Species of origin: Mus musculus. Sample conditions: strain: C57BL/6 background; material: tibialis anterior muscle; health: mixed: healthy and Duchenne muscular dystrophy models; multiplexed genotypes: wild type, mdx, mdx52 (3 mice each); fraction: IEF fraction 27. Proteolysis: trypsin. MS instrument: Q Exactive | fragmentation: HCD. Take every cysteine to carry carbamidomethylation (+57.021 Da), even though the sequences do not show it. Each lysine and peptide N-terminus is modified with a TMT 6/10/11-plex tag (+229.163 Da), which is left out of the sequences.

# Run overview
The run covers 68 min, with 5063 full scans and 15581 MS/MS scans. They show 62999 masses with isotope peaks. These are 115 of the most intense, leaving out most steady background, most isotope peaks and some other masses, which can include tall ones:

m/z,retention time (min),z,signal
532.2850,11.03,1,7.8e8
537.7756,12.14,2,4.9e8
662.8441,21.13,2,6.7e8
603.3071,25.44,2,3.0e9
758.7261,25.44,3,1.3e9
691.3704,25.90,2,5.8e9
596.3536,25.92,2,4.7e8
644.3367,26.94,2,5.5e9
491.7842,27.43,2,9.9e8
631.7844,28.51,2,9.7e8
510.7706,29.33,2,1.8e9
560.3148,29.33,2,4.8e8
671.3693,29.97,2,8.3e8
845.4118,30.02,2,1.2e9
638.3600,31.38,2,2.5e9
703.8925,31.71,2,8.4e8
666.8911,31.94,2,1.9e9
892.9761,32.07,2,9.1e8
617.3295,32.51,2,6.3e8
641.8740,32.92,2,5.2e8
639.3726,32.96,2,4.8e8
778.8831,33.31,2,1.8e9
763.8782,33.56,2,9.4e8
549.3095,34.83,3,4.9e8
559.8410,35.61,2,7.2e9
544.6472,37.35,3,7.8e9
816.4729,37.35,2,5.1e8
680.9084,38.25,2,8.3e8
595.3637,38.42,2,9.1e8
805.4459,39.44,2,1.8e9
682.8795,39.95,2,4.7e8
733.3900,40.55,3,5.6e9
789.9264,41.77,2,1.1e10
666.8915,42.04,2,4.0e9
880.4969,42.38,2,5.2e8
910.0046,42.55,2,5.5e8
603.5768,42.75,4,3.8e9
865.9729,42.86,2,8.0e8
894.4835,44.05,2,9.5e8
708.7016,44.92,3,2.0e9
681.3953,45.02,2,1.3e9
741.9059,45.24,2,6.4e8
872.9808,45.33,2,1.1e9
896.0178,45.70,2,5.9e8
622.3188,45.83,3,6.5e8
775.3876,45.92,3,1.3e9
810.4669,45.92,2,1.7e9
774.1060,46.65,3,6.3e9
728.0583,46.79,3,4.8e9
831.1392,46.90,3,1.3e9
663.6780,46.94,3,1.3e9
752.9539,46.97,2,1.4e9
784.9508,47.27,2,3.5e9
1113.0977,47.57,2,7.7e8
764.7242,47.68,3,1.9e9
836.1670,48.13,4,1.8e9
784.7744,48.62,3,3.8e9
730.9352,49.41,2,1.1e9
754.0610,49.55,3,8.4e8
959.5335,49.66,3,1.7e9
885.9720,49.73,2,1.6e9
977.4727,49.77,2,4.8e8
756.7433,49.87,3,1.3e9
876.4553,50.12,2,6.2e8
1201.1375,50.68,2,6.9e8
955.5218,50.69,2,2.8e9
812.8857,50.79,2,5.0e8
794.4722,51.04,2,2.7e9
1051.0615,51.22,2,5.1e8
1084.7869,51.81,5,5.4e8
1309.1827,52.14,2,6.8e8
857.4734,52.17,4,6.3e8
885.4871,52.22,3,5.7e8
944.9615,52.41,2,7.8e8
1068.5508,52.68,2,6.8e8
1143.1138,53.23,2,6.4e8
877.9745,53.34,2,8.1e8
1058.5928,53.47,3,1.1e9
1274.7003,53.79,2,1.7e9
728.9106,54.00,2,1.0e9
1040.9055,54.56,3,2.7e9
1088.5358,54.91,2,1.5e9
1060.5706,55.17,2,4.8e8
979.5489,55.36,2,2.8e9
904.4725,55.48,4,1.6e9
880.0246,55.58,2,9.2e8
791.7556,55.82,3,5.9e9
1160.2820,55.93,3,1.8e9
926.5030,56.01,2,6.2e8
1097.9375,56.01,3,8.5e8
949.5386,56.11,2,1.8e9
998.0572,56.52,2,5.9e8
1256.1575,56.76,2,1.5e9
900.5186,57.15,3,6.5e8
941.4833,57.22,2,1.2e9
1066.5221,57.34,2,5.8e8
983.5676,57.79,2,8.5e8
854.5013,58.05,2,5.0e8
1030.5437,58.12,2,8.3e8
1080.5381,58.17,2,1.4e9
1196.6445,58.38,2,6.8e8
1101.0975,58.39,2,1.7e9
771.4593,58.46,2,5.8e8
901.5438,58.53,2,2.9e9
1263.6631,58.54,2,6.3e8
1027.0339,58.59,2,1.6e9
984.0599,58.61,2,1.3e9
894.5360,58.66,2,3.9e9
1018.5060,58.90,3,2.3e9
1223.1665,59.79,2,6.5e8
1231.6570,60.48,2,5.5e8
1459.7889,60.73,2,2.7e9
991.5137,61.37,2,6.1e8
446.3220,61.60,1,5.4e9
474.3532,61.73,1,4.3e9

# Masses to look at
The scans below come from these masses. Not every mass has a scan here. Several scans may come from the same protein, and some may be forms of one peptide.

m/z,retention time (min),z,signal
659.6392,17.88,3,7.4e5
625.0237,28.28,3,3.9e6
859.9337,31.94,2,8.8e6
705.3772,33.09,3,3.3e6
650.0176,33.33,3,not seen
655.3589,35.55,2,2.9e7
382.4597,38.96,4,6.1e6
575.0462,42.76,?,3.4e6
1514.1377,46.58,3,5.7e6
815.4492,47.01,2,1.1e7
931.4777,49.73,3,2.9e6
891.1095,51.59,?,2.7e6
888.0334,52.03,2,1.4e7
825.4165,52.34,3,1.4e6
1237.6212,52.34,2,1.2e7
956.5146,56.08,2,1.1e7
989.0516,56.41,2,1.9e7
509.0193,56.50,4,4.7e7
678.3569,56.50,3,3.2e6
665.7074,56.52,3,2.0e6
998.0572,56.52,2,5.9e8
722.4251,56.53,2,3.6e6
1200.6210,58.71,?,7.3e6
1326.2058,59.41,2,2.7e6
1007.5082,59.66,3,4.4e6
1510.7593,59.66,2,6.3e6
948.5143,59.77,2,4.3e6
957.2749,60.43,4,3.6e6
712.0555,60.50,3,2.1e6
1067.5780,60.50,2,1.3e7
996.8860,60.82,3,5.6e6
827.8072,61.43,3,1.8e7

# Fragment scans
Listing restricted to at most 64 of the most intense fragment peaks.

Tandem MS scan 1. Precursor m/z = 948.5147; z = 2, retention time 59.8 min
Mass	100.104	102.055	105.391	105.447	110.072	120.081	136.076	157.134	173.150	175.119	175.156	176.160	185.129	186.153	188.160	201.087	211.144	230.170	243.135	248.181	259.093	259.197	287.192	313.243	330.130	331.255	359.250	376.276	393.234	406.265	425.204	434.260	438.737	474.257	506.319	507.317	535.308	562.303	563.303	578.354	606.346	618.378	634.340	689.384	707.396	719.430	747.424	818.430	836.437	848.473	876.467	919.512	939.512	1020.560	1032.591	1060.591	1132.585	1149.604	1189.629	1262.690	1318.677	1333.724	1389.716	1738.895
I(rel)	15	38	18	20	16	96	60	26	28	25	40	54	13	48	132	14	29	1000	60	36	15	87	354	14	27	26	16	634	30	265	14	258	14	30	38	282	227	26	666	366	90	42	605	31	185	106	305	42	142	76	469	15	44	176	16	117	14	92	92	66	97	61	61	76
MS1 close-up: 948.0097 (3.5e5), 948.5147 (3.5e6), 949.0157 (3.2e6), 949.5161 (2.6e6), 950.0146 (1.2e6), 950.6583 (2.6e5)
Peak labels: y(1) 376.276 | y(2) 507.317 | y(3) 578.354 | y(4) 707.396 | y(5) 836.437 | y(7) 1020.560 | y(8) 1149.604 | y(9) 1262.690 | y(10) 1333.724 | b(1) 287.192 | b(2) 434.260 | b(3) 563.303 | b(4) 634.340 | b(5) 747.424 | b(6) 876.467 | b(8) 1060.591 | b(9) 1189.629 | b(10) 1318.677 | b(11) 1389.716 | y(1)-NH3 359.250 | y(4)-H2O 689.384 | y(5)-H2O 818.430 | y(8)-NH3 1132.585 | a(1) 259.197 | a(2) 406.265 | a(3) 535.308 | a(4) 606.346 | a(5) 719.430 | a(6) 848.473 | a(8) 1032.591 | parent-H2O²⁺ 939.512 | int(AL-CO) 157.134 | int(AL) 185.129 | int(EA) 201.087 | int(LE) 243.135 | int(EE) 259.093 | int(EEA) 330.130 | imm E 102.055 | imm F 120.081 | intact tag 230.170
Match: GFEALEALEEAMK (prob. 0.99)
Source protein: Protein mono-ADP-ribosyltransferase PARP3 (Parp3, Q3ULW8)

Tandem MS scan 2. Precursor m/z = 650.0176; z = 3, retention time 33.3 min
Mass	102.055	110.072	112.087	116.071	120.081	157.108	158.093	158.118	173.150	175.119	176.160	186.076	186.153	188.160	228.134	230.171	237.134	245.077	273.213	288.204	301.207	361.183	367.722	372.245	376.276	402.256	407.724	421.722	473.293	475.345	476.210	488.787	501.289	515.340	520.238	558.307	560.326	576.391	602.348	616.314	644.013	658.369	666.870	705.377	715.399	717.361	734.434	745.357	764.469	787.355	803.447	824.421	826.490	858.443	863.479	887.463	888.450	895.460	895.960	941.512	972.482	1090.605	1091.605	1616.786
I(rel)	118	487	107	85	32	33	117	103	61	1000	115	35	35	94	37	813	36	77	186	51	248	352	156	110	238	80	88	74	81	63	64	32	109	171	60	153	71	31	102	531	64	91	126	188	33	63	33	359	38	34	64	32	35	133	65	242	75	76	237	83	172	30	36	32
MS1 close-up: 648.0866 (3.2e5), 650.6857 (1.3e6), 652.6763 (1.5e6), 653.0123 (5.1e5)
Peak labels: y(1) 175.119 | y(4) 734.434 | y(4)²⁺ 367.722 | y(5) 863.479 | y(6)²⁺ 488.787 | y(7) 1090.605 | y(8)²⁺ 602.348 | y(9)²⁺ 666.870 | y(12)²⁺ 824.421 | b(1) 301.207 | b(2) 372.245 | b(3) 501.289 | b(4) 616.314 | b(5) 745.357 | b(6) 858.443 | b(7) 972.482 | b(12)²⁺ 887.463 | y(1)-H2O 157.108 | y(1)-NH3 158.093 | a(1) 273.213 | a(3) 473.293 | a(5) 717.361 | parent-H2O³⁺ 644.013 | int(LN) 228.134 | int(ED) 245.077 | int(SKD) 560.326 | imm E 102.055 | imm R-NH3 112.087 | intact tag 230.171 | y(7) iso1 1091.605
Match: AAEDELNIESKDR (prob. 0.99)
Source protein: Mitochondrial inner membrane m-AAA protease component paraplegin (Spg7, Q3ULF4)

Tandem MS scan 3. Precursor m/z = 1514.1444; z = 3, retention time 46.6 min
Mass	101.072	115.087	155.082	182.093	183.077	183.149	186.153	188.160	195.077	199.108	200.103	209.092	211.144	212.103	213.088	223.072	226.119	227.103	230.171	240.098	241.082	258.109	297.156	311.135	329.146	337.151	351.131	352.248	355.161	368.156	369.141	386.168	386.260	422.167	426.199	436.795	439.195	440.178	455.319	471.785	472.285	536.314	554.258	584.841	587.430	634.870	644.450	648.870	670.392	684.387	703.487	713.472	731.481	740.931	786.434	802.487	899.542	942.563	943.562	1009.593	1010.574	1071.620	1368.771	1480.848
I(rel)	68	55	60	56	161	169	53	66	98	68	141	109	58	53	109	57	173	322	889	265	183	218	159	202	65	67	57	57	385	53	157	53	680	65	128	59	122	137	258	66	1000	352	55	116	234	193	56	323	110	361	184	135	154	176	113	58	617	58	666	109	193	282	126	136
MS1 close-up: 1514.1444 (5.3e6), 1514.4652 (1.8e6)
Peak labels: y(5) 802.487 | y(6) 899.542 | b(1) 587.430 | b(2) 644.450 | b(3) 731.481 | b(5) 943.562 | b(5)²⁺ 472.285 | b(6) 1071.620 | b(6)²⁺ 536.314 | b(7)²⁺ 584.841 | b(8)²⁺ 648.870 | b(9)²⁺ 684.387 | b(10) 1480.848 | b(10)²⁺ 740.931 | y(7)-H2O 1009.593 | y(7)-NH3 1010.574 | b(3)-H2O 713.472 | a(3) 703.487 | int(LP-CO) 183.149 | int(PE-CO) 199.108 | int(QA) 200.103 | int(PE-H2O) 209.092 | int(LP) 211.144 | int(PD) 213.088 | int(QP) 226.119 | int(PE) 227.103 | int(EQ-H2O) 240.098 | int(EQ) 258.109 | int(PQA) 297.156 | int(EQA-H2O) 311.135 | int(EQA) 329.146 | int(PEQ-H2O) 337.151 | int(PEQ) 355.161 | int(QEQ-H2O) 368.156 | int(QEQ) 386.168 | int(PEQA) 426.199 | int(PK) 455.319 | int(PEQAQ) 554.258 | imm Q 101.072 | intact tag 230.171
Match: KGSPDQPQALPLPEQAQEQAQEQAQEQVQPKPLES selected as M+1 (prob. 0.85); alternatively something else (prob. 0.15)
Source protein: Apolipoprotein A-IV (Apoa4, P06728)

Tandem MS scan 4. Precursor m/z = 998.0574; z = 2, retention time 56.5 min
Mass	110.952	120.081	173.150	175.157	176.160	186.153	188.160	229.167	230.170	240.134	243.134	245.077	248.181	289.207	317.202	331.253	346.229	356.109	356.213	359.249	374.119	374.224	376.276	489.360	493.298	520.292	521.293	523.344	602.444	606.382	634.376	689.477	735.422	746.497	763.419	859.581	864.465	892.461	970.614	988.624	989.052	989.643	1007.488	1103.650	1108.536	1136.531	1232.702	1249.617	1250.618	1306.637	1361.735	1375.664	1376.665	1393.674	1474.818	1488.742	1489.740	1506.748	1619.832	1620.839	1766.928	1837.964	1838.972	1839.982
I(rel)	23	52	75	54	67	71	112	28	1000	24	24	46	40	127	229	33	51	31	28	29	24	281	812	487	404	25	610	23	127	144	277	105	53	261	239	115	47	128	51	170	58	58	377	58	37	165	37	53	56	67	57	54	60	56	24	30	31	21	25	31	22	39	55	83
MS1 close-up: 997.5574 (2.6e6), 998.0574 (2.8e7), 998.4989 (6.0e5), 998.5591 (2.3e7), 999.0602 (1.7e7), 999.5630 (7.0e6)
Peak labels: y(1) 376.276 | y(2) 489.360 | y(3) 602.444 | y(4) 689.477 | y(5) 746.497 | y(6) 859.581 | y(7) 988.624 | y(8) 1103.650 | y(9) 1232.702 | y(10) 1361.735 | y(11) 1474.818 | b(1) 317.202 | b(2) 374.224 | b(3) 521.293 | b(4) 634.376 | b(5) 763.419 | b(6) 892.461 | b(7) 1007.488 | b(8) 1136.531 | b(9) 1249.617 | b(10) 1306.637 | b(11) 1393.674 | b(12) 1506.748 | b(13) 1619.832 | y(1)-NH3 359.249 | y(7)-H2O 970.614 | b(2)-H2O 356.213 | b(11)-H2O 1375.664 | b(12)-H2O 1488.742 | a(1) 289.207 | a(2) 346.229 | a(3) 493.298 | a(4) 606.382 | a(5) 735.422 | a(6) 864.465 | a(8) 1108.536 | parent-H2O²⁺ 989.052 | int(IE) 243.134 | int(ED) 245.077 | int(EED-H2O) 356.109 | int(EED) 374.119 | imm F 120.081 | intact tag 230.170 | b(9) iso1 1250.618 | b(11)-H2O iso1 1376.665 | b(12)-H2O iso1 1489.740 | b(13) iso1 1620.839
Match: SGFIEEDELGSILK (prob. 0.99)
Source protein: Parvalbumin alpha (Pvalb, P32848)

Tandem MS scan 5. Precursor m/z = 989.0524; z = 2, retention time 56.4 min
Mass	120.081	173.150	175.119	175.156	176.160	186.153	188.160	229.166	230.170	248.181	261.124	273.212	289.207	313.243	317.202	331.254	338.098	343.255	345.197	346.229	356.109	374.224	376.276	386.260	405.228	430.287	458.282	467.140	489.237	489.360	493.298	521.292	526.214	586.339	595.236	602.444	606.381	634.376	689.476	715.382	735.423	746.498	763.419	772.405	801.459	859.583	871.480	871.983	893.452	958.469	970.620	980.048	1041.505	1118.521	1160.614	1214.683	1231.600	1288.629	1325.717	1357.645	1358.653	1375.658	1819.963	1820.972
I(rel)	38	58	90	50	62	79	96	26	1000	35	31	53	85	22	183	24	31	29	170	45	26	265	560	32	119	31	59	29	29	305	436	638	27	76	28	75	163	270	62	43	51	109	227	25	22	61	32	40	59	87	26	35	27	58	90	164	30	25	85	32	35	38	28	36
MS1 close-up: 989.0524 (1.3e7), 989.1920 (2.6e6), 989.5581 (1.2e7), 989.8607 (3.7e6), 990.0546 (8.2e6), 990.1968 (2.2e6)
Compared with scan 4, the neutral mass is about 18.01 Da lighter. Recurring here: scan 4's b(4), b(5), y(1), y(2), y(3), y(4), y(5) and y(6). Moved by the same mass: that scan's b(8) to 1118.521, b(9) to 1231.600, b(10) to 1288.629, b(11) to 1375.658, y(9) to 1214.683.
Peak labels: y(1) 376.276 | y(2) 489.360 | y(3) 602.444 | y(4) 689.476 | y(5) 746.498 | y(6) 859.583 | y(9) 1214.683 | b(1) 317.202 | b(2) 374.224 | b(3) 521.292 | b(4) 634.376 | b(5) 763.419 | b(8) 1118.521 | b(9) 1231.600 | b(10) 1288.629 | b(11) 1375.658 | y(7)-H2O 970.620 | y(10)-H2O 1325.717 | b(11)-H2O 1357.645 | a(1) 289.207 | a(2) 346.229 | a(3) 493.298 | a(4) 606.381 | a(5) 735.423 | parent-H2O²⁺ 980.048 | int(EED[Dehydrated]-H2O) 338.098 | int(EED[Dehydrated]) 356.109 | imm F 120.081 | intact tag 230.170 | b(11)-H2O iso1 1358.653
Match: SGFIEED[Dehydrated]ELGSILK (prob. 0.60); alternatively SGFIEEDE[Dehydrated]LGSILK (prob. 0.20); alternatively SGFIEE[Dehydrated]DELGSILK (prob. 0.10)
These differ only in where the modification sits.
Source protein: Parvalbumin alpha (Pvalb, P32848)

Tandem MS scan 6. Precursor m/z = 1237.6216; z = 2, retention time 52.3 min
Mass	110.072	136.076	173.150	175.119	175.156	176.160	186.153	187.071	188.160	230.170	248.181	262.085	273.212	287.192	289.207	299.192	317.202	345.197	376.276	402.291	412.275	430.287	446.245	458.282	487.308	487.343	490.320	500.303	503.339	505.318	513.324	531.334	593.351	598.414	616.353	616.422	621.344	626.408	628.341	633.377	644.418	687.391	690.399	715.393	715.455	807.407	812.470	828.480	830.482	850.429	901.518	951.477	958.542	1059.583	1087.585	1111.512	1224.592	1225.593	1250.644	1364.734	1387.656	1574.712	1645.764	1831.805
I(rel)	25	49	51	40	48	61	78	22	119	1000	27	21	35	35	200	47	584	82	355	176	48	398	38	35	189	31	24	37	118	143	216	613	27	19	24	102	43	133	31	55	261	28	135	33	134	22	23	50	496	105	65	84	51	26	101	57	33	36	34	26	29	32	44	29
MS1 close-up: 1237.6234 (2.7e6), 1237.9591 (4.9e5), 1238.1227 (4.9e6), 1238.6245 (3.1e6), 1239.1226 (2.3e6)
Peak labels: y(1) 376.276 | y(2) 505.318 | y(3) 633.377 | y(4) 690.399 | y(5) 850.429 | y(6) 951.477 | y(7) 1111.512 | y(8) 1224.592 | y(9) 1387.656 | b(1) 317.202 | b(2) 430.287 | b(3) 531.334 | b(4) 644.418 | b(5) 715.455 | b(6) 830.482 | b(7) 901.518 | b(8) 958.542 | b(9) 1087.585 | b(10) 1250.644 | y(2)-H2O 487.308 | y(3)-NH3 616.353 | b(2)-H2O 412.275 | b(3)-H2O 513.324 | b(4)-H2O 626.408 | b(6)-H2O 812.470 | a(1) 289.207 | a(2) 402.291 | a(3) 503.339 | a(4) 616.422 | a(9) 1059.583 | int(AD) 187.071 | int(CT) 262.085 | imm Y 136.076 | intact tag 230.170 | y(8) iso1 1225.593
Match: SLTIADAGEYLCTCGQEK (prob. 0.99)
Source protein: Obscurin (Obscn, A2AAJ9)

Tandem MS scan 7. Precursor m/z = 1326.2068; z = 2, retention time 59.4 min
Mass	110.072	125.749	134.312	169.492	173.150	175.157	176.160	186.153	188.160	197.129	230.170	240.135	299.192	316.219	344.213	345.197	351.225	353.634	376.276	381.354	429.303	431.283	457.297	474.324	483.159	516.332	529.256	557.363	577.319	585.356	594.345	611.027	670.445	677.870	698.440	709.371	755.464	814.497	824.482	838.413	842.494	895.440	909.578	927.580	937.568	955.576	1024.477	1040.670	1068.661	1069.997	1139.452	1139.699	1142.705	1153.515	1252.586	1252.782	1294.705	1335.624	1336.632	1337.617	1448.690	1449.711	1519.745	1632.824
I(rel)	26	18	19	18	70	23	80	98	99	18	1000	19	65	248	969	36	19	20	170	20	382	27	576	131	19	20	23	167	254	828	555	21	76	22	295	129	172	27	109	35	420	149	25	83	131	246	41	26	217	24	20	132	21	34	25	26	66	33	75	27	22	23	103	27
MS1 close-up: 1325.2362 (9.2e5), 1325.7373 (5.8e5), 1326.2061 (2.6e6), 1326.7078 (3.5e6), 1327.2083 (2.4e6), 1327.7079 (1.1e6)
Peak labels: y(1) 376.276 | y(2) 594.345 | y(3) 709.371 | y(4) 838.413 | y(5) 895.440 | y(6) 1024.477 | y(7) 1153.515 | y(8) 1252.586 | b(1) 344.213 | b(2) 457.297 | b(3) 585.356 | b(4) 698.440 | b(5) 755.464 | b(6) 842.494 | b(7) 955.576 | b(8) 1068.661 | b(9) 1139.699 | b(10) 1252.782 | y(2)-NH3 577.319 | y(9)-CH4SO 1335.624 | y(11)-CH4SO 1519.745 | y(12)-CH4SO 1632.824 | b(6)-H2O 824.482 | b(7)-H2O 937.568 | a(1) 316.219 | a(2) 429.303 | a(3) 557.363 | a(4) 670.445 | a(6) 814.497 | a(7) 927.580 | a(8) 1040.670 | intact tag 230.170
Match: NIQLGSLIALM[Oxidation]VEEGEDW[Dioxidation]K (prob. 0.90)
Source protein: Pyruvate dehydrogenase protein X component, mitochondrial (Pdhx, Q8BKZ9)

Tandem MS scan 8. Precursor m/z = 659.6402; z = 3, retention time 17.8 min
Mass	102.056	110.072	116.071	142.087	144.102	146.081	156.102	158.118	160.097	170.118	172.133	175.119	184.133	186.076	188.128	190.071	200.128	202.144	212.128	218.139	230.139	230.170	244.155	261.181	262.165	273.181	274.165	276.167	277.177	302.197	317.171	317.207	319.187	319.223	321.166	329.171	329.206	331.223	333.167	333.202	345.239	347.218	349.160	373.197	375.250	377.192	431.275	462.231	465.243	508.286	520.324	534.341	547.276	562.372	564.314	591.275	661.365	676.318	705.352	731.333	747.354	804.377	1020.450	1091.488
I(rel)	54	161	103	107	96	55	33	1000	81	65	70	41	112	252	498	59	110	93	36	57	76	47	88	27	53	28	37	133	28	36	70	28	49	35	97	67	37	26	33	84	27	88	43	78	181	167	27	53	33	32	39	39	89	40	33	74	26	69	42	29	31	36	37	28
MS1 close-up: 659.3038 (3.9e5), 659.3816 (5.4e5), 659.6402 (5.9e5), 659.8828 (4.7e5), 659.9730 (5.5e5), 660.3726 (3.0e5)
Peak labels: y(1) 175.119 | y(2) 276.167 | y(4) 462.231 | y(5) 591.275 | b(3) 547.276 | b(4) 676.318 | b(5) 747.354 | b(6) 804.377 | b(8) 1020.450 | b(9) 1091.488 | imm E 102.056 | imm H 110.072 | intact tag 230.170
Match: MADEAGSEAHREGETR selected as M+2 (prob. 0.90)
Source protein: Fibrinogen alpha chain (Fga, E9PV24)

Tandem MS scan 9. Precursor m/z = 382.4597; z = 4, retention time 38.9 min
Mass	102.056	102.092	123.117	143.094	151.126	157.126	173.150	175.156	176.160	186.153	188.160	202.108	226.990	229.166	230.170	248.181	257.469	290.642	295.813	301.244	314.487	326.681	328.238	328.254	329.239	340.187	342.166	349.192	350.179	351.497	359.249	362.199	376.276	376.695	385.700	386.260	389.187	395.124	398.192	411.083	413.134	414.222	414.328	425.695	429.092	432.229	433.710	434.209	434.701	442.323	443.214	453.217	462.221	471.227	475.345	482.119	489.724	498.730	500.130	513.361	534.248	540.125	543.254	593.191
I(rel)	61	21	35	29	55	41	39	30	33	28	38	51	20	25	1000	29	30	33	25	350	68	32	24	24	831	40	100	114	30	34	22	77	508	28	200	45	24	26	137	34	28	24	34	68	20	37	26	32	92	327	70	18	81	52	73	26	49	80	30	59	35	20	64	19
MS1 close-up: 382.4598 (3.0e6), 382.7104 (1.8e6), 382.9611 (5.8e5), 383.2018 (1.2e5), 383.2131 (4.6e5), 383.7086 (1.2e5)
Peak labels: no ion series assigned
Match: unassigned

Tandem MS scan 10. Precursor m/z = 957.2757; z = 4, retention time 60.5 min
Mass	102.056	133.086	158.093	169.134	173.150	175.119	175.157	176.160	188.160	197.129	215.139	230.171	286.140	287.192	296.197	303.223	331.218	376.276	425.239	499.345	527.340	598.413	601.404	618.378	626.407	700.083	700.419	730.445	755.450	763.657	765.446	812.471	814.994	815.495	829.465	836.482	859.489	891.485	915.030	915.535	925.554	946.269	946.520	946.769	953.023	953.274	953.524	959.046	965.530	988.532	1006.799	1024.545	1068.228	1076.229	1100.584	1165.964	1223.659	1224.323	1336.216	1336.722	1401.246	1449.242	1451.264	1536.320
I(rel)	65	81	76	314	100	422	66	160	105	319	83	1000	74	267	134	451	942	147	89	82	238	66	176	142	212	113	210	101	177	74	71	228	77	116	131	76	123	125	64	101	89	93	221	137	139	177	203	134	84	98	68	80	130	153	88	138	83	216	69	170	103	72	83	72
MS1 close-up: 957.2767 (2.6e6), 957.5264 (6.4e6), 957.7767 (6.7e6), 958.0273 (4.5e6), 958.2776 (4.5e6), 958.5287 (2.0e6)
Peak labels: y(1) 175.119 | y(5) 601.404 | y(6) 730.445 | y(7) 859.489 | y(8) 988.532 | y(12)²⁺ 814.994 | y(14)²⁺ 915.030 | y(16)³⁺ 700.083 | y(21)²⁺ 1336.216 | y(23)²⁺ 1451.264 | y(25)²⁺ 1536.320 | y(25)³⁺ 1024.545 | y(27)³⁺ 1100.584 | y(29)³⁺ 1165.964 | b(1) 331.218 | b(3) 527.340 | b(4) 626.407 | b(5) 755.450 | b(6) 812.471 | b(7) 925.554 | y(1)-NH3 158.093 | a(1) 303.223 | a(3) 499.345 | a(4) 598.413 | parent-NH3⁴⁺ 953.023 | int(PV-CO) 169.134 | int(PV) 197.129 | int(LT) 215.139 | int(VEG) 286.140 | int(PVV) 296.197 | int(PVVE) 425.239 | imm E 102.056 | intact tag 230.171 | y(16)³⁺ iso1 700.419 | y(12)²⁺ iso1 815.495 | y(14)²⁺ iso1 915.535 | parent-NH3⁴⁺ iso1 953.274 | parent-NH3⁴⁺ iso2 953.524 | y(21)²⁺ iso1 1336.722
Match: TPVVEGLTEGEEEELRAELAKVEEEIVTLR (prob. 0.99)
Source protein: Tumor protein D54 (Tpd52l2, Q9CYZ2)

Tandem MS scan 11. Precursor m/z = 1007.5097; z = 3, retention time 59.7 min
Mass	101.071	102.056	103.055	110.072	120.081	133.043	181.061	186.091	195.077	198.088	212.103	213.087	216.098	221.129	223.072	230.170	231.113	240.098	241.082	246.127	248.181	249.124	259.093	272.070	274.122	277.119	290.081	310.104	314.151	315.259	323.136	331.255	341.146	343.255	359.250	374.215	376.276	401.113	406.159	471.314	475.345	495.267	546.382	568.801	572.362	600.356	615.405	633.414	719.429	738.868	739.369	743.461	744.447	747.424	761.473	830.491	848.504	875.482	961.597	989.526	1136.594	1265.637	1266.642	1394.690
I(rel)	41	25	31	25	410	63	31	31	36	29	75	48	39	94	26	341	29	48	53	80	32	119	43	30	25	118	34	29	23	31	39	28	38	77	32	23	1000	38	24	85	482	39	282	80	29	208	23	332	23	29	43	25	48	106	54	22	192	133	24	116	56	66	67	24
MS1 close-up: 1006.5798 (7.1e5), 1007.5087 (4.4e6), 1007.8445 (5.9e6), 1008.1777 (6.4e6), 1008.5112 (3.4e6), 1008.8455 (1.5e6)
Peak labels: y(1) 376.276 | y(2) 475.345 | y(3) 546.382 | y(4) 633.414 | y(5) 761.473 | y(6) 848.504 | y(7) 961.597 | b(1) 343.255 | b(2) 471.314 | b(3) 600.356 | b(4) 747.424 | b(5) 875.482 | b(6) 989.526 | b(7) 1136.594 | b(8) 1265.637 | y(1)-NH3 359.250 | y(4)-H2O 615.405 | y(5)-H2O 743.461 | y(5)-NH3 744.447 | y(6)-H2O 830.491 | a(1) 315.259 | a(3) 572.362 | a(4) 719.429 | int(SQ-H2O) 198.088 | int(SQ) 216.098 | int(TF-CO) 221.129 | int(TF-H2O) 231.113 | int(EE-H2O) 241.082 | int(CI-CO) 246.127 | int(TF) 249.124 | int(EE) 259.093 | int(EC-H2O) 272.070 | int(CI) 274.122 | int(EF) 277.119 | int(EC) 290.081 | int(FEE) 406.159 | imm Q 101.071 | imm E 102.056 | imm F 120.081 | imm C(cam) 133.043 | intact tag 230.170 | b(8) iso1 1266.642
Match: LQEFQNFEQTFEECISQSAVK (prob. 0.99)
Source protein: Mitofusin-1 (Mfn1, Q811U4)

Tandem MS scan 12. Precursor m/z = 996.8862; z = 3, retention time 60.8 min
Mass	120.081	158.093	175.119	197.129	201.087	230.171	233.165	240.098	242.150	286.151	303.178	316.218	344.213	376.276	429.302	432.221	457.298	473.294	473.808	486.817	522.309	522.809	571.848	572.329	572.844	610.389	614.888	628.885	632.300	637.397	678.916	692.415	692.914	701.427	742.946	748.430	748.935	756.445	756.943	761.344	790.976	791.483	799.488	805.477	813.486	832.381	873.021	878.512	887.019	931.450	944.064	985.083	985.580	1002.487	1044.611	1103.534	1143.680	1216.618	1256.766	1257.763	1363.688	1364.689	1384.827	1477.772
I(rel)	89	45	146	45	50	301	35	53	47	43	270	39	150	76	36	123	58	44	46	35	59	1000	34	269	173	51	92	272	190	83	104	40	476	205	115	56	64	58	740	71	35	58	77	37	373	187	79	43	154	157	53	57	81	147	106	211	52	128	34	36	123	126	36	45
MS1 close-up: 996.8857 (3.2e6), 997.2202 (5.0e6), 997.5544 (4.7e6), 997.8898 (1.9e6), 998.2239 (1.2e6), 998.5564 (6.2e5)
Peak labels: y(1) 175.119 | y(2) 303.178 | y(3) 432.221 | y(5) 632.300 | y(6) 761.344 | y(7) 832.381 | y(8) 931.450 | y(9) 1002.487 | y(10) 1103.534 | y(11) 1216.618 | y(12) 1363.688 | b(1) 344.213 | b(2) 457.298 | b(3) 572.329 | b(5) 1044.611 | b(5)²⁺ 522.809 | b(6) 1143.680 | b(7) 1256.766 | b(7)²⁺ 628.885 | b(8) 1384.827 | b(8)²⁺ 692.914 | b(9)²⁺ 756.943 | b(10)²⁺ 813.486 | b(11)²⁺ 887.019 | y(1)-NH3 158.093 | y(2)-NH3 286.151 | b(9)-NH3²⁺ 748.430 | b(11)-NH3²⁺ 878.512 | b(13)-H2O²⁺ 985.083 | b(13)-NH3²⁺ 985.580 | a(1) 316.218 | a(2) 429.302 | int(AE) 201.087 | int(LQ) 242.150 | int(DK) 473.294 | imm F 120.081 | intact tag 230.171 | b(9)-NH3²⁺ iso1 748.935 | b(7) iso1 1257.763 | y(12) iso1 1364.689
Match: NLDKDVLQQLFLTAVAEAEEQR (prob. 0.99)
Source protein: Zinc-regulated GTPase metalloprotein activator 1 (Zng1, Q8VEH6)

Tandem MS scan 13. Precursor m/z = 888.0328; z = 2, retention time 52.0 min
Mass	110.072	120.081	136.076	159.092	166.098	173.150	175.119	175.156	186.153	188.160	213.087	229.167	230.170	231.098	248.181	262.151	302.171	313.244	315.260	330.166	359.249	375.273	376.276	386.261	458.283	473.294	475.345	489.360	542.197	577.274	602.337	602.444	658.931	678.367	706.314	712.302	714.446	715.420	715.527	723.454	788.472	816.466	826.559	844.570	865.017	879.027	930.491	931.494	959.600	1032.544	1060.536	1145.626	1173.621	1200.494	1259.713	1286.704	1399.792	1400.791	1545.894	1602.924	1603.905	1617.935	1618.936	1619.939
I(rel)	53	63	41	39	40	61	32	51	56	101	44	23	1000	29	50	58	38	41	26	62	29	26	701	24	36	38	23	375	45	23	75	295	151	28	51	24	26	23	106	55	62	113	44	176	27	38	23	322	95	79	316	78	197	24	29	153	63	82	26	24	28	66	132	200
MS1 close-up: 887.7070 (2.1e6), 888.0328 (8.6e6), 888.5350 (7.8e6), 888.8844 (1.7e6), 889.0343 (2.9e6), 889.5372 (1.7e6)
Peak labels: no ion series assigned
Match: no peptide assigned

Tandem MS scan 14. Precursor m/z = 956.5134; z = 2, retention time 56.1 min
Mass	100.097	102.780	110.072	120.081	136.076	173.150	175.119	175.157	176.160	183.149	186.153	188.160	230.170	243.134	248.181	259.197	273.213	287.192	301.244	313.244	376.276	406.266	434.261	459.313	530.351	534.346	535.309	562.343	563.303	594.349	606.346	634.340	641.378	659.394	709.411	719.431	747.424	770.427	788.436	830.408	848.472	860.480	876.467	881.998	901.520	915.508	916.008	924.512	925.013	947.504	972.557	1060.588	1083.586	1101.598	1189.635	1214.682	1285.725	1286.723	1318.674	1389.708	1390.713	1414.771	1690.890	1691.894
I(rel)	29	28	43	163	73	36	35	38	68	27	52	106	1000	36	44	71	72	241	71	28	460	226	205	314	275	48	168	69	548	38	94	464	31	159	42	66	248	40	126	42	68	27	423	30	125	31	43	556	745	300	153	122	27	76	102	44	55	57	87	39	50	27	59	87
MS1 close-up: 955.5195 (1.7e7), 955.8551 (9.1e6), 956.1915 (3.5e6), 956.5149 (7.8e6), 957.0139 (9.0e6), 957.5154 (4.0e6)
Compared with scan 1, the neutral mass is about 16.00 Da heavier. The peaks in common include scan 1's b(4), b(5), b(6), b(8), b(9), b(10), b(11) and y(1). Shifted by that mass: that scan's y(3) to 594.349.
Peak labels: y(1) 376.276 | y(3) 594.349 | b(1) 287.192 | b(2) 434.261 | b(3) 563.303 | b(4) 634.340 | b(5) 747.424 | b(6) 876.467 | b(7) 947.504 | b(8) 1060.588 | b(9) 1189.635 | b(10) 1318.674 | b(11) 1389.708 | y(2)-CH4SO 459.313 | y(3)-CH4SO 530.351 | y(4)-CH4SO 659.394 | y(5)-CH4SO 788.436 | y(6)-CH4SO 901.520 | y(7)-CH4SO 972.557 | y(8)-CH4SO 1101.598 | y(9)-CH4SO 1214.682 | y(10)-CH4SO 1285.725 | y(11)-CH4SO 1414.771 | a(1) 259.197 | a(2) 406.266 | a(3) 535.309 | a(4) 606.346 | a(5) 719.431 | a(6) 848.472 | parent-CH4SO²⁺ 924.512 | int(LE) 243.134 | imm F 120.081 | intact tag 230.170 | parent-CH4SO²⁺ iso1 925.013 | y(10)-CH4SO iso1 1286.723 | b(11) iso1 1390.713
Match: GFEALEALEEAM[Oxidation]K (prob. 0.99)
Source protein: Protein mono-ADP-ribosyltransferase PARP3 (Parp3, Q3ULW8)

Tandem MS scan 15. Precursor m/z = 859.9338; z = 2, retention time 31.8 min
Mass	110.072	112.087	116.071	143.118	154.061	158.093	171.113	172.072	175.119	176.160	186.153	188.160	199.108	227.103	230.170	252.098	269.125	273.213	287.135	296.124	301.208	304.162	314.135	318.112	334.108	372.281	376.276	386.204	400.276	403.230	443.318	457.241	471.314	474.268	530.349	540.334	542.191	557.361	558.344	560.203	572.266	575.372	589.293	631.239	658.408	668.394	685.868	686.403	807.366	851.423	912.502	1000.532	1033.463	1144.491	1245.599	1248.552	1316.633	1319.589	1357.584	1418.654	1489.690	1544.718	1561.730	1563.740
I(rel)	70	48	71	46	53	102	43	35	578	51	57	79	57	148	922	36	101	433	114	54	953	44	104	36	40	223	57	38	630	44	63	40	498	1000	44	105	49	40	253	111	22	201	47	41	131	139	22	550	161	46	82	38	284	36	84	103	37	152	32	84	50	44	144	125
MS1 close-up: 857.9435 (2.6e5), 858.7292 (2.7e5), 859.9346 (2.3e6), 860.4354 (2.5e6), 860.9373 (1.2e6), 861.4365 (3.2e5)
Peak labels: y(1) 175.119 | y(2) 304.162 | y(3) 403.230 | y(4) 474.268 | y(5) 589.293 | y(7) 807.366 | y(9) 1033.463 | y(11) 1248.552 | y(12) 1319.589 | y(13) 1418.654 | b(1) 301.208 | b(2) 400.276 | b(3) 471.314 | b(4) 558.344 | b(5) 686.403 | b(7) 912.502 | b(10) 1245.599 | b(11) 1316.633 | y(1)-NH3 158.093 | y(2)-NH3 287.135 | y(3)-NH3 386.204 | y(4)-NH3 457.241 | y(5)-NH3 572.266 | y(10)-NH3 1144.491 | b(4)-H2O 540.334 | b(5)-H2O 668.394 | a(1) 273.213 | a(2) 372.281 | a(3) 443.318 | a(4) 530.349 | a(5) 658.408 | parent-NH3²⁺ 851.423 | int(VA-CO) 143.118 | int(VA) 171.113 | int(PE-CO) 199.108 | int(PE) 227.103 | int(PES-H2O) 296.124 | int(PES) 314.135 | int(MDA) 318.112 | int(SMD) 334.108 | int(PESMD) 560.203 | int(PESMDA) 631.239 | imm R-NH3 112.087 | intact tag 230.170
Match: AVASQPESMDAVER (prob. 0.99)
Source protein: 4'-phosphopantetheine phosphatase (Pank4, Q80YV4)

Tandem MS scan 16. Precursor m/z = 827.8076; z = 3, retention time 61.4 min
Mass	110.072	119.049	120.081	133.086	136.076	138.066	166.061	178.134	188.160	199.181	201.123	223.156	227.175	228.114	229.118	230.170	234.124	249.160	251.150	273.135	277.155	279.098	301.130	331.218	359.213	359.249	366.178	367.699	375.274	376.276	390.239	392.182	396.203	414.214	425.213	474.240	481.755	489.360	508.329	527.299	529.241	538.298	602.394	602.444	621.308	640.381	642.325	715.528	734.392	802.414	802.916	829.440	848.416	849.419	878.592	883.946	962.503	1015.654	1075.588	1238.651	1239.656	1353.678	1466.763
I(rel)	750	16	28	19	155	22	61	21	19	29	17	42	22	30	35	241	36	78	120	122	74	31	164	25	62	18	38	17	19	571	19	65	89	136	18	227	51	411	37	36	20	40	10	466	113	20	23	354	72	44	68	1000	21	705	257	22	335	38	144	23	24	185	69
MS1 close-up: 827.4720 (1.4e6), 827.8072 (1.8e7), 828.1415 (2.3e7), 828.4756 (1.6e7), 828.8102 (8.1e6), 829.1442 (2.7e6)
Peak labels: y(1) 376.276 | y(2) 489.360 | y(3) 602.444 | y(4) 715.528 | y(5) 878.592 | y(6) 1015.654 | y(6)²⁺ 508.329 | b(1) 359.213 | b(2) 474.240 | b(3) 621.308 | b(4) 734.392 | b(5) 849.419 | b(6) 962.503 | b(7) 1075.588 | b(8) 1238.651 | b(9) 1353.678 | b(10) 1466.763 | b(11)²⁺ 802.414 | b(12)²⁺ 883.946 | y(1)-NH3 359.249 | a(1) 331.218 | int(IL-CO) 199.181 | int(LD-CO) 201.123 | int(IH-CO) 223.156 | int(IL) 227.175 | int(LD) 229.118 | int(LY-CO) 249.160 | int(IH) 251.150 | int(HY-CO) 273.135 | int(LY) 277.155 | int(YD) 279.098 | int(HY) 301.130 | int(DIH) 366.178 | int(ILY) 390.239 | int(LYD) 392.182 | int(IHY) 414.214 | int(IHYI) 527.299 | int(YDIH) 529.241 | imm H 110.072 | imm F 120.081 | imm Y 136.076 | intact tag 230.170 | b(11)²⁺ iso1 802.916 | b(8) iso1 1239.656
Match: EDFLDILYDIHYILIK (prob. 0.99)
Source protein: Laminin subunit alpha-2 (Lama2, Q60675)

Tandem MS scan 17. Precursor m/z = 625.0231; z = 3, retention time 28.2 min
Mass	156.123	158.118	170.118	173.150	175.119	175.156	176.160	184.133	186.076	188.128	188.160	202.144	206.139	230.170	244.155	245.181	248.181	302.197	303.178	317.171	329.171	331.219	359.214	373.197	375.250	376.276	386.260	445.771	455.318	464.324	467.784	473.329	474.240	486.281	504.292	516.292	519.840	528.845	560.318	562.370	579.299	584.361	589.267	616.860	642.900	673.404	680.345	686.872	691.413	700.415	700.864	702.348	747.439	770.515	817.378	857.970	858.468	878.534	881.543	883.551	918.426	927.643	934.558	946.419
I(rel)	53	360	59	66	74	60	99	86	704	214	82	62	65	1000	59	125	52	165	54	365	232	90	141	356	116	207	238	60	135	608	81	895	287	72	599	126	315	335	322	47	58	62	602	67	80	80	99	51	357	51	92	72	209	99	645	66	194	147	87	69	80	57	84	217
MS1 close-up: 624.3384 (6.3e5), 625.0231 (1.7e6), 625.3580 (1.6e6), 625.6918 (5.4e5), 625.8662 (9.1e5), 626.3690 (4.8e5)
Peak labels: y(1) 376.276 | y(2) 473.329 | y(4) 927.643 | y(4)²⁺ 464.324 | y(5)²⁺ 528.845 | y(7)²⁺ 642.900 | y(8)²⁺ 700.415 | b(1) 359.214 | b(2) 474.240 | b(3) 589.267 | b(4) 702.348 | b(5) 817.378 | b(6) 946.419 | b(8)²⁺ 700.864 | y(2)-H2O 455.318 | y(5)-H2O²⁺ 519.840 | y(8)-H2O²⁺ 691.413 | a(1) 331.219 | a(6) 918.426 | int(EPK) 584.361 | intact tag 230.170
Match: EDDIDEPKPK (prob. 0.99)
Source protein: Cell division cycle and apoptosis regulator protein 1 (Ccar1, Q8CH18)

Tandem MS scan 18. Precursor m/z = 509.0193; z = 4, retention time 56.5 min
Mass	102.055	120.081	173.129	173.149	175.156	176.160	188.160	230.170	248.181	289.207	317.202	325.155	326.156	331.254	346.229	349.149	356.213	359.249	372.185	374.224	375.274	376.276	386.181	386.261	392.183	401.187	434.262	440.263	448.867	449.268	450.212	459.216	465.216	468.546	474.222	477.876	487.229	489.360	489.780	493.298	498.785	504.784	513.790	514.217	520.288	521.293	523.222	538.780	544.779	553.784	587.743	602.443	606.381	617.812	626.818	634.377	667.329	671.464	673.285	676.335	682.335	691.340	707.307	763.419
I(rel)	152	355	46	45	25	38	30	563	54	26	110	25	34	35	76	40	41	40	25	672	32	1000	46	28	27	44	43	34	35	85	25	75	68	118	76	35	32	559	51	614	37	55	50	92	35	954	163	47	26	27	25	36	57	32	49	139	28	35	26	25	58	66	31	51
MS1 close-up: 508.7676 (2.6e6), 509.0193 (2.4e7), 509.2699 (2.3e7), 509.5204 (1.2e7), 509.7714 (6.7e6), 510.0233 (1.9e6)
Against scan 4, the neutral mass is about 37.95 Da heavier. Recurring here: that scan's b(1), b(2), b(3), b(4), b(5), y(1), y(2) and y(3).
Peak labels: y(1) 376.276 | y(2) 489.360 | y(3) 602.443 | y(7)²⁺ 513.790 | b(1) 317.202 | b(2) 374.224 | b(3) 521.293 | b(4) 634.377 | b(5) 763.419 | y(1)-NH3 359.249 | y(4)-H2O 671.464 | y(7)-H2O²⁺ 504.784 | y(9)-H2O²⁺ 626.818 | y(10)-H2O²⁺ 691.340 | b(2)-H2O 356.213 | a(1) 289.207 | a(2) 346.229 | a(3) 493.298 | a(4) 606.381 | imm E 102.055 | imm F 120.081 | intact tag 230.170
Match: SGFIEEDELGSILK with a calcium ion in place of two protons (+37.947 Da) (unlocalised) (prob. 0.90)
Source protein: Parvalbumin alpha (Pvalb, P32848)

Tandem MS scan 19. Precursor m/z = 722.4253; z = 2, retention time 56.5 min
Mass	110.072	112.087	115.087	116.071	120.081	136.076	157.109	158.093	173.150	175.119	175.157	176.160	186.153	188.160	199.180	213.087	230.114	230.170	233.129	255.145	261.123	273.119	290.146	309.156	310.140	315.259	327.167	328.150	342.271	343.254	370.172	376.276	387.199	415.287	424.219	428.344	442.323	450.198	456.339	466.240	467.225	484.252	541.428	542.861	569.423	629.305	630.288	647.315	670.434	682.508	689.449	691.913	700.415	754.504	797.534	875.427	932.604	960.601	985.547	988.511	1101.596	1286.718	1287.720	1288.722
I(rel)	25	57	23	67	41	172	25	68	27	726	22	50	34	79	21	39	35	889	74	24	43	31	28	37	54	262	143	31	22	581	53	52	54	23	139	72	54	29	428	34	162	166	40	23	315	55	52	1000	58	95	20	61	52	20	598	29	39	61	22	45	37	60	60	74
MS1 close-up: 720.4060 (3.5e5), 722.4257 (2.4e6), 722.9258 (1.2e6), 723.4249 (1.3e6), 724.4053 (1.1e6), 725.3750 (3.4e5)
Peak labels: y(1) 175.119 | y(2) 290.146 | y(3) 387.199 | y(4) 484.252 | y(5) 647.315 | y(7) 875.427 | y(8) 988.511 | y(9) 1101.596 | b(1) 343.254 | b(2) 456.339 | b(3) 569.423 | b(4) 682.508 | b(5) 797.534 | b(6) 960.601 | y(1)-H2O 157.109 | y(1)-NH3 158.093 | y(2)-NH3 273.119 | y(3)-NH3 370.172 | y(4)-H2O 466.240 | y(4)-NH3 467.225 | y(5)-H2O 629.305 | y(5)-NH3 630.288 | a(1) 315.259 | a(2) 428.344 | a(3) 541.428 | a(6) 932.604 | int(PD) 213.087 | int(YP-CO) 233.129 | int(YP) 261.123 | int(PPD) 310.140 | imm R-NH3 112.087 | imm Y 136.076 | intact tag 230.170
Match: LLLLDYPPDR (prob. 0.99)
Source protein: Multifunctional procollagen lysine hydroxylase and glycosyltransferase LH3 (Plod3, Q9R0E1)

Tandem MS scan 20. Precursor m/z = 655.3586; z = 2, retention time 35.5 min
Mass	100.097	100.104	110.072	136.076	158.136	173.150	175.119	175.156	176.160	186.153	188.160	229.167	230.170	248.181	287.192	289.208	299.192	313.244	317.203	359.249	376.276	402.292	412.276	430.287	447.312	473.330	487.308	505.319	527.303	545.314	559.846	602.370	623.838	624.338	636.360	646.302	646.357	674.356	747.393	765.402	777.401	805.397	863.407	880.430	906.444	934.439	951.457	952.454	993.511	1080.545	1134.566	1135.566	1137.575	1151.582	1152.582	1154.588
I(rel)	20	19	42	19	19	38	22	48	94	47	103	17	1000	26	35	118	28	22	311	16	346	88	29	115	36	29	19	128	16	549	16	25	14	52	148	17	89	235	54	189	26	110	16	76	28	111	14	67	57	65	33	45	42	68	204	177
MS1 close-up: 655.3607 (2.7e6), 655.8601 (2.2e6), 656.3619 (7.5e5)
Peak labels: y(1) 376.276 | y(2) 505.319 | y(3) 636.360 | y(4) 765.402 | y(5) 880.430 | y(6) 993.511 | b(1) 317.203 | b(2) 430.287 | b(3) 545.314 | b(4) 674.356 | b(5) 805.397 | b(6) 934.439 | y(1)-NH3 359.249 | y(2)-H2O 487.308 | y(4)-H2O 747.393 | y(5)-NH3 863.407 | b(2)-H2O 412.276 | b(3)-H2O 527.303 | a(1) 289.208 | a(2) 402.292 | a(5) 777.401 | a(6) 906.444 | parent-H2O²⁺ 646.357 | intact tag 230.170
Match: SLDEMEK (prob. 0.99)
Source protein: Splicing factor, proline- and glutamine-rich (Sfpq, Q8VIJ6)

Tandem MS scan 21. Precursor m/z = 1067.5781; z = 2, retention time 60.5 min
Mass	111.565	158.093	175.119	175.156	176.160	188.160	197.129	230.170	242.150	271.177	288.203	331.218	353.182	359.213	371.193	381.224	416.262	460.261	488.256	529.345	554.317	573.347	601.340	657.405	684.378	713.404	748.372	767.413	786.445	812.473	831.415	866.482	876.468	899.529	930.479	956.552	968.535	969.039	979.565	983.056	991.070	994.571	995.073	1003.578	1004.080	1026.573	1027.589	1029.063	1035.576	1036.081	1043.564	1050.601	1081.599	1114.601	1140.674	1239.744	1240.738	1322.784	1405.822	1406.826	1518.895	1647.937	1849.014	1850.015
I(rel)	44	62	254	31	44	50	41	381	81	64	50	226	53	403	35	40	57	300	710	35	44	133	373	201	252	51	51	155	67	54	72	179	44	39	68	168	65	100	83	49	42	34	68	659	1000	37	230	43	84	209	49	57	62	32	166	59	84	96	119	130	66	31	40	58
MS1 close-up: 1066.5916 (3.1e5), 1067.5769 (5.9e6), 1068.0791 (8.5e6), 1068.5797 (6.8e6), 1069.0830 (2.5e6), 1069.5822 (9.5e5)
Peak labels: y(1) 175.119 | y(2) 288.203 | y(3) 416.262 | y(4) 529.345 | y(5) 657.405 | y(6) 786.445 | y(7) 899.529 | y(8) 956.552 | y(9) 1027.589 | y(10) 1140.674 | y(11) 1239.744 | y(13)²⁺ 767.413 | b(1) 359.213 | b(2) 488.256 | b(3) 601.340 | b(4) 748.372 | y(1)-NH3 158.093 | y(2)-NH3 271.177 | y(12)-CH4SO 1322.784 | b(4)-CH4SO 684.378 | b(5)-CH4SO 831.415 | b(6)-CH4SO 930.479 | b(7)-CH4SO 1043.564 | b(8)-CH4SO 1114.601 | a(1) 331.218 | a(2) 460.261 | a(3) 573.347 | parent-CH4SO²⁺ 1035.576 | int(QL) 242.150 | int(LEQ-H2O) 353.182 | int(LEQ) 371.193 | intact tag 230.170 | y(11) iso1 1240.738
Match: EELM[Oxidation]M[Oxidation]VLAGLEQLQIR (prob. 0.99)
Source protein: Laminin subunit alpha-5 (Lama5, Q61001)

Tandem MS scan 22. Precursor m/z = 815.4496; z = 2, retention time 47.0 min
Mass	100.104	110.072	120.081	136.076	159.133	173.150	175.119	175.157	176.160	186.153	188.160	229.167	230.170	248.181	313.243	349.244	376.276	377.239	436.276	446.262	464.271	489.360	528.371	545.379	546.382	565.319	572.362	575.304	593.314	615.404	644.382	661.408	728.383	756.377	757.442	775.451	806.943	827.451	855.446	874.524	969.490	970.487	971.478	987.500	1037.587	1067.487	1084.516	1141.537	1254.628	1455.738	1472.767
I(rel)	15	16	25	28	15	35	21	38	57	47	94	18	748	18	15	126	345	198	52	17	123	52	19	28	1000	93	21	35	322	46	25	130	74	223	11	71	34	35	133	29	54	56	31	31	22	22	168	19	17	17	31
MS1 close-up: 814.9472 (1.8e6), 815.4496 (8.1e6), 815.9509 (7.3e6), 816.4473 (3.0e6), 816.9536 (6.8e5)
Peak labels: y(1) 376.276 | y(2) 489.360 | y(3) 546.382 | y(4) 661.408 | y(5) 775.451 | y(6) 874.524 | y(7) 1037.587 | b(1) 377.239 | b(2) 464.271 | b(3) 593.314 | b(4) 756.377 | b(5) 855.446 | b(6) 969.490 | b(7) 1084.516 | b(8) 1141.537 | b(9) 1254.628 | y(3)-H2O 528.371 | y(4)-NH3 644.382 | b(2)-H2O 446.262 | b(3)-H2O 575.304 | b(7)-NH3 1067.487 | a(1) 349.244 | a(2) 436.276 | a(3) 565.319 | a(4) 728.383 | a(5) 827.451 | parent-NH3²⁺ 806.943 | imm F 120.081 | imm Y 136.076 | intact tag 230.170 | b(6) iso1 970.487
Match: FSEYVNN[Deamidated]GLK (prob. 0.99)
Source protein: Mitochondrial import inner membrane translocase subunit Tim21 (Timm21, Q8CCM6)

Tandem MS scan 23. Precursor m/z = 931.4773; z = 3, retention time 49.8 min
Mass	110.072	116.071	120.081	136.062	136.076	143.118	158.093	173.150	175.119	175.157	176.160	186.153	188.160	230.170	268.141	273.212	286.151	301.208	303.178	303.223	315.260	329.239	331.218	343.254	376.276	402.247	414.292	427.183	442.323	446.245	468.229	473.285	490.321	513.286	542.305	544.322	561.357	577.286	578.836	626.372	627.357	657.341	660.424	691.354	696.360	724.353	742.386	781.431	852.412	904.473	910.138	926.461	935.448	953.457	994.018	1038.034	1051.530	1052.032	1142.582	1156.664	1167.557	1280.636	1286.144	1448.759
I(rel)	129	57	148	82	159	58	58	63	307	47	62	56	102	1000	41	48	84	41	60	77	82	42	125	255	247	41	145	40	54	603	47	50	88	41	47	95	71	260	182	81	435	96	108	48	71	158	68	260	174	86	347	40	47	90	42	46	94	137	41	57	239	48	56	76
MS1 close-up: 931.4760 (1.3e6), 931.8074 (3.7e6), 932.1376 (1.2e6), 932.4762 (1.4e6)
Peak labels: y(1) 175.119 | y(2) 303.178 | y(3) 402.247 | y(4) 473.285 | y(5) 544.322 | y(6) 691.354 | b(1) 331.218 | b(2) 446.245 | b(3) 577.286 | b(4) 724.353 | b(5) 852.412 | b(6) 953.457 | b(8) 1167.557 | b(9) 1280.636 | b(13)²⁺ 994.018 | b(14)²⁺ 1051.530 | y(1)-NH3 158.093 | y(2)-NH3 286.151 | y(6)-CH4SO 627.357 | y(7)-CH4SO 742.386 | y(9)-CH4SO 1156.664 | b(6)-H2O 935.448 | a(1) 303.223 | a(4) 696.360 | parent-CH4SO³⁺ 910.138 | imm F 120.081 | imm Y 136.076 | intact tag 230.170 | b(14)²⁺ iso1 1052.032
Match: TDMFQTVDLYEGKDM[Oxidation]AAVQR (prob. 0.99)
Source protein: Transgelin (Tagln, P37804)

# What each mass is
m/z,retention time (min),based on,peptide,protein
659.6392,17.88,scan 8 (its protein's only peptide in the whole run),MADEAGSEAHREGETR selected as M+2,Fga (rests on one peptide)
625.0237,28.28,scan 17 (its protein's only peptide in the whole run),EDDIDEPKPK,Ccar1 (rests on one peptide)
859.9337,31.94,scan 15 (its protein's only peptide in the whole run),AVASQPESMDAVER,Pank4 (rests on one peptide)
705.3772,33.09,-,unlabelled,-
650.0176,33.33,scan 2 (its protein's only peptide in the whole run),AAEDELNIESKDR,Spg7 (rests on one peptide)
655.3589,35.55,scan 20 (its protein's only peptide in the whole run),SLDEMEK,Sfpq (rests on one peptide)
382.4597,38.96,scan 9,unlabelled,-
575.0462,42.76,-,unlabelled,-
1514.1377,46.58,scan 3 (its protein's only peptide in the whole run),KGSPDQPQALPLPEQAQEQAQEQAQEQVQPKPLES selected as M+1,Apoa4 (rests on one peptide)
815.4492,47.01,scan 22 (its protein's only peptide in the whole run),FSEYVNN[Deamidated]GLK,Timm21 (rests on one peptide)
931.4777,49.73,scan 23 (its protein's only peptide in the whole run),TDMFQTVDLYEGKDM[Oxidation]AAVQR,Tagln (rests on one peptide)
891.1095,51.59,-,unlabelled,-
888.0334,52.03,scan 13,unlabelled,-
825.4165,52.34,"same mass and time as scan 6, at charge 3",SLTIADAGEYLCTCGQEK,Obscn
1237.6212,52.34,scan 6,SLTIADAGEYLCTCGQEK,Obscn
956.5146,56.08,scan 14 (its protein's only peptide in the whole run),GFEALEALEEAM[Oxidation]K,Parp3 (rests on one peptide)
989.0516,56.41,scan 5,SGFIEED[Dehydrated]ELGSILK (site uncertain),Pvalb
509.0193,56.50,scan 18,"SGFIEEDELGSILK, carrying a calcium ion in place of two protons (+37.947 Da) at an undetermined site",Pvalb
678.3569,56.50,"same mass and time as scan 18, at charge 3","SGFIEEDELGSILK and a calcium ion in place of two protons (+37.947 Da), position not fixed by the fragments",Pvalb
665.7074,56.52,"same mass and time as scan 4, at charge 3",SGFIEEDELGSILK,Pvalb
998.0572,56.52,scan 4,SGFIEEDELGSILK,Pvalb
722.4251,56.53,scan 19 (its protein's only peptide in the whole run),LLLLDYPPDR,Plod3 (rests on one peptide)
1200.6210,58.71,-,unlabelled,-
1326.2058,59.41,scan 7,NIQLGSLIALM[Oxidation]VEEGEDW[Dioxidation]K,Pdhx
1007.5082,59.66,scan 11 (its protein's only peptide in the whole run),LQEFQNFEQTFEECISQSAVK,Mfn1 (rests on one peptide)
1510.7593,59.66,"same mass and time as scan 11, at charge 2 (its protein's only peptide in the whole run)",LQEFQNFEQTFEECISQSAVK,Mfn1 (rests on one peptide)
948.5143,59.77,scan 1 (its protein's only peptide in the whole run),GFEALEALEEAMK,Parp3 (rests on one peptide)
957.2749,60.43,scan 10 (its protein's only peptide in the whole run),TPVVEGLTEGEEEELRAELAKVEEEIVTLR,Tpd52l2 (rests on one peptide)
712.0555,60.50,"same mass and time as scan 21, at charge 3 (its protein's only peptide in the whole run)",EELM[Oxidation]M[Oxidation]VLAGLEQLQIR,Lama5 (rests on one peptide)
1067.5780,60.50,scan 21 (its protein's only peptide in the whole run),EELM[Oxidation]M[Oxidation]VLAGLEQLQIR,Lama5 (rests on one peptide)
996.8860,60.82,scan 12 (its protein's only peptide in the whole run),NLDKDVLQQLFLTAVAEAEEQR,Zng1 (rests on one peptide)
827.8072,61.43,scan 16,EDFLDILYDIHYILIK,Lama2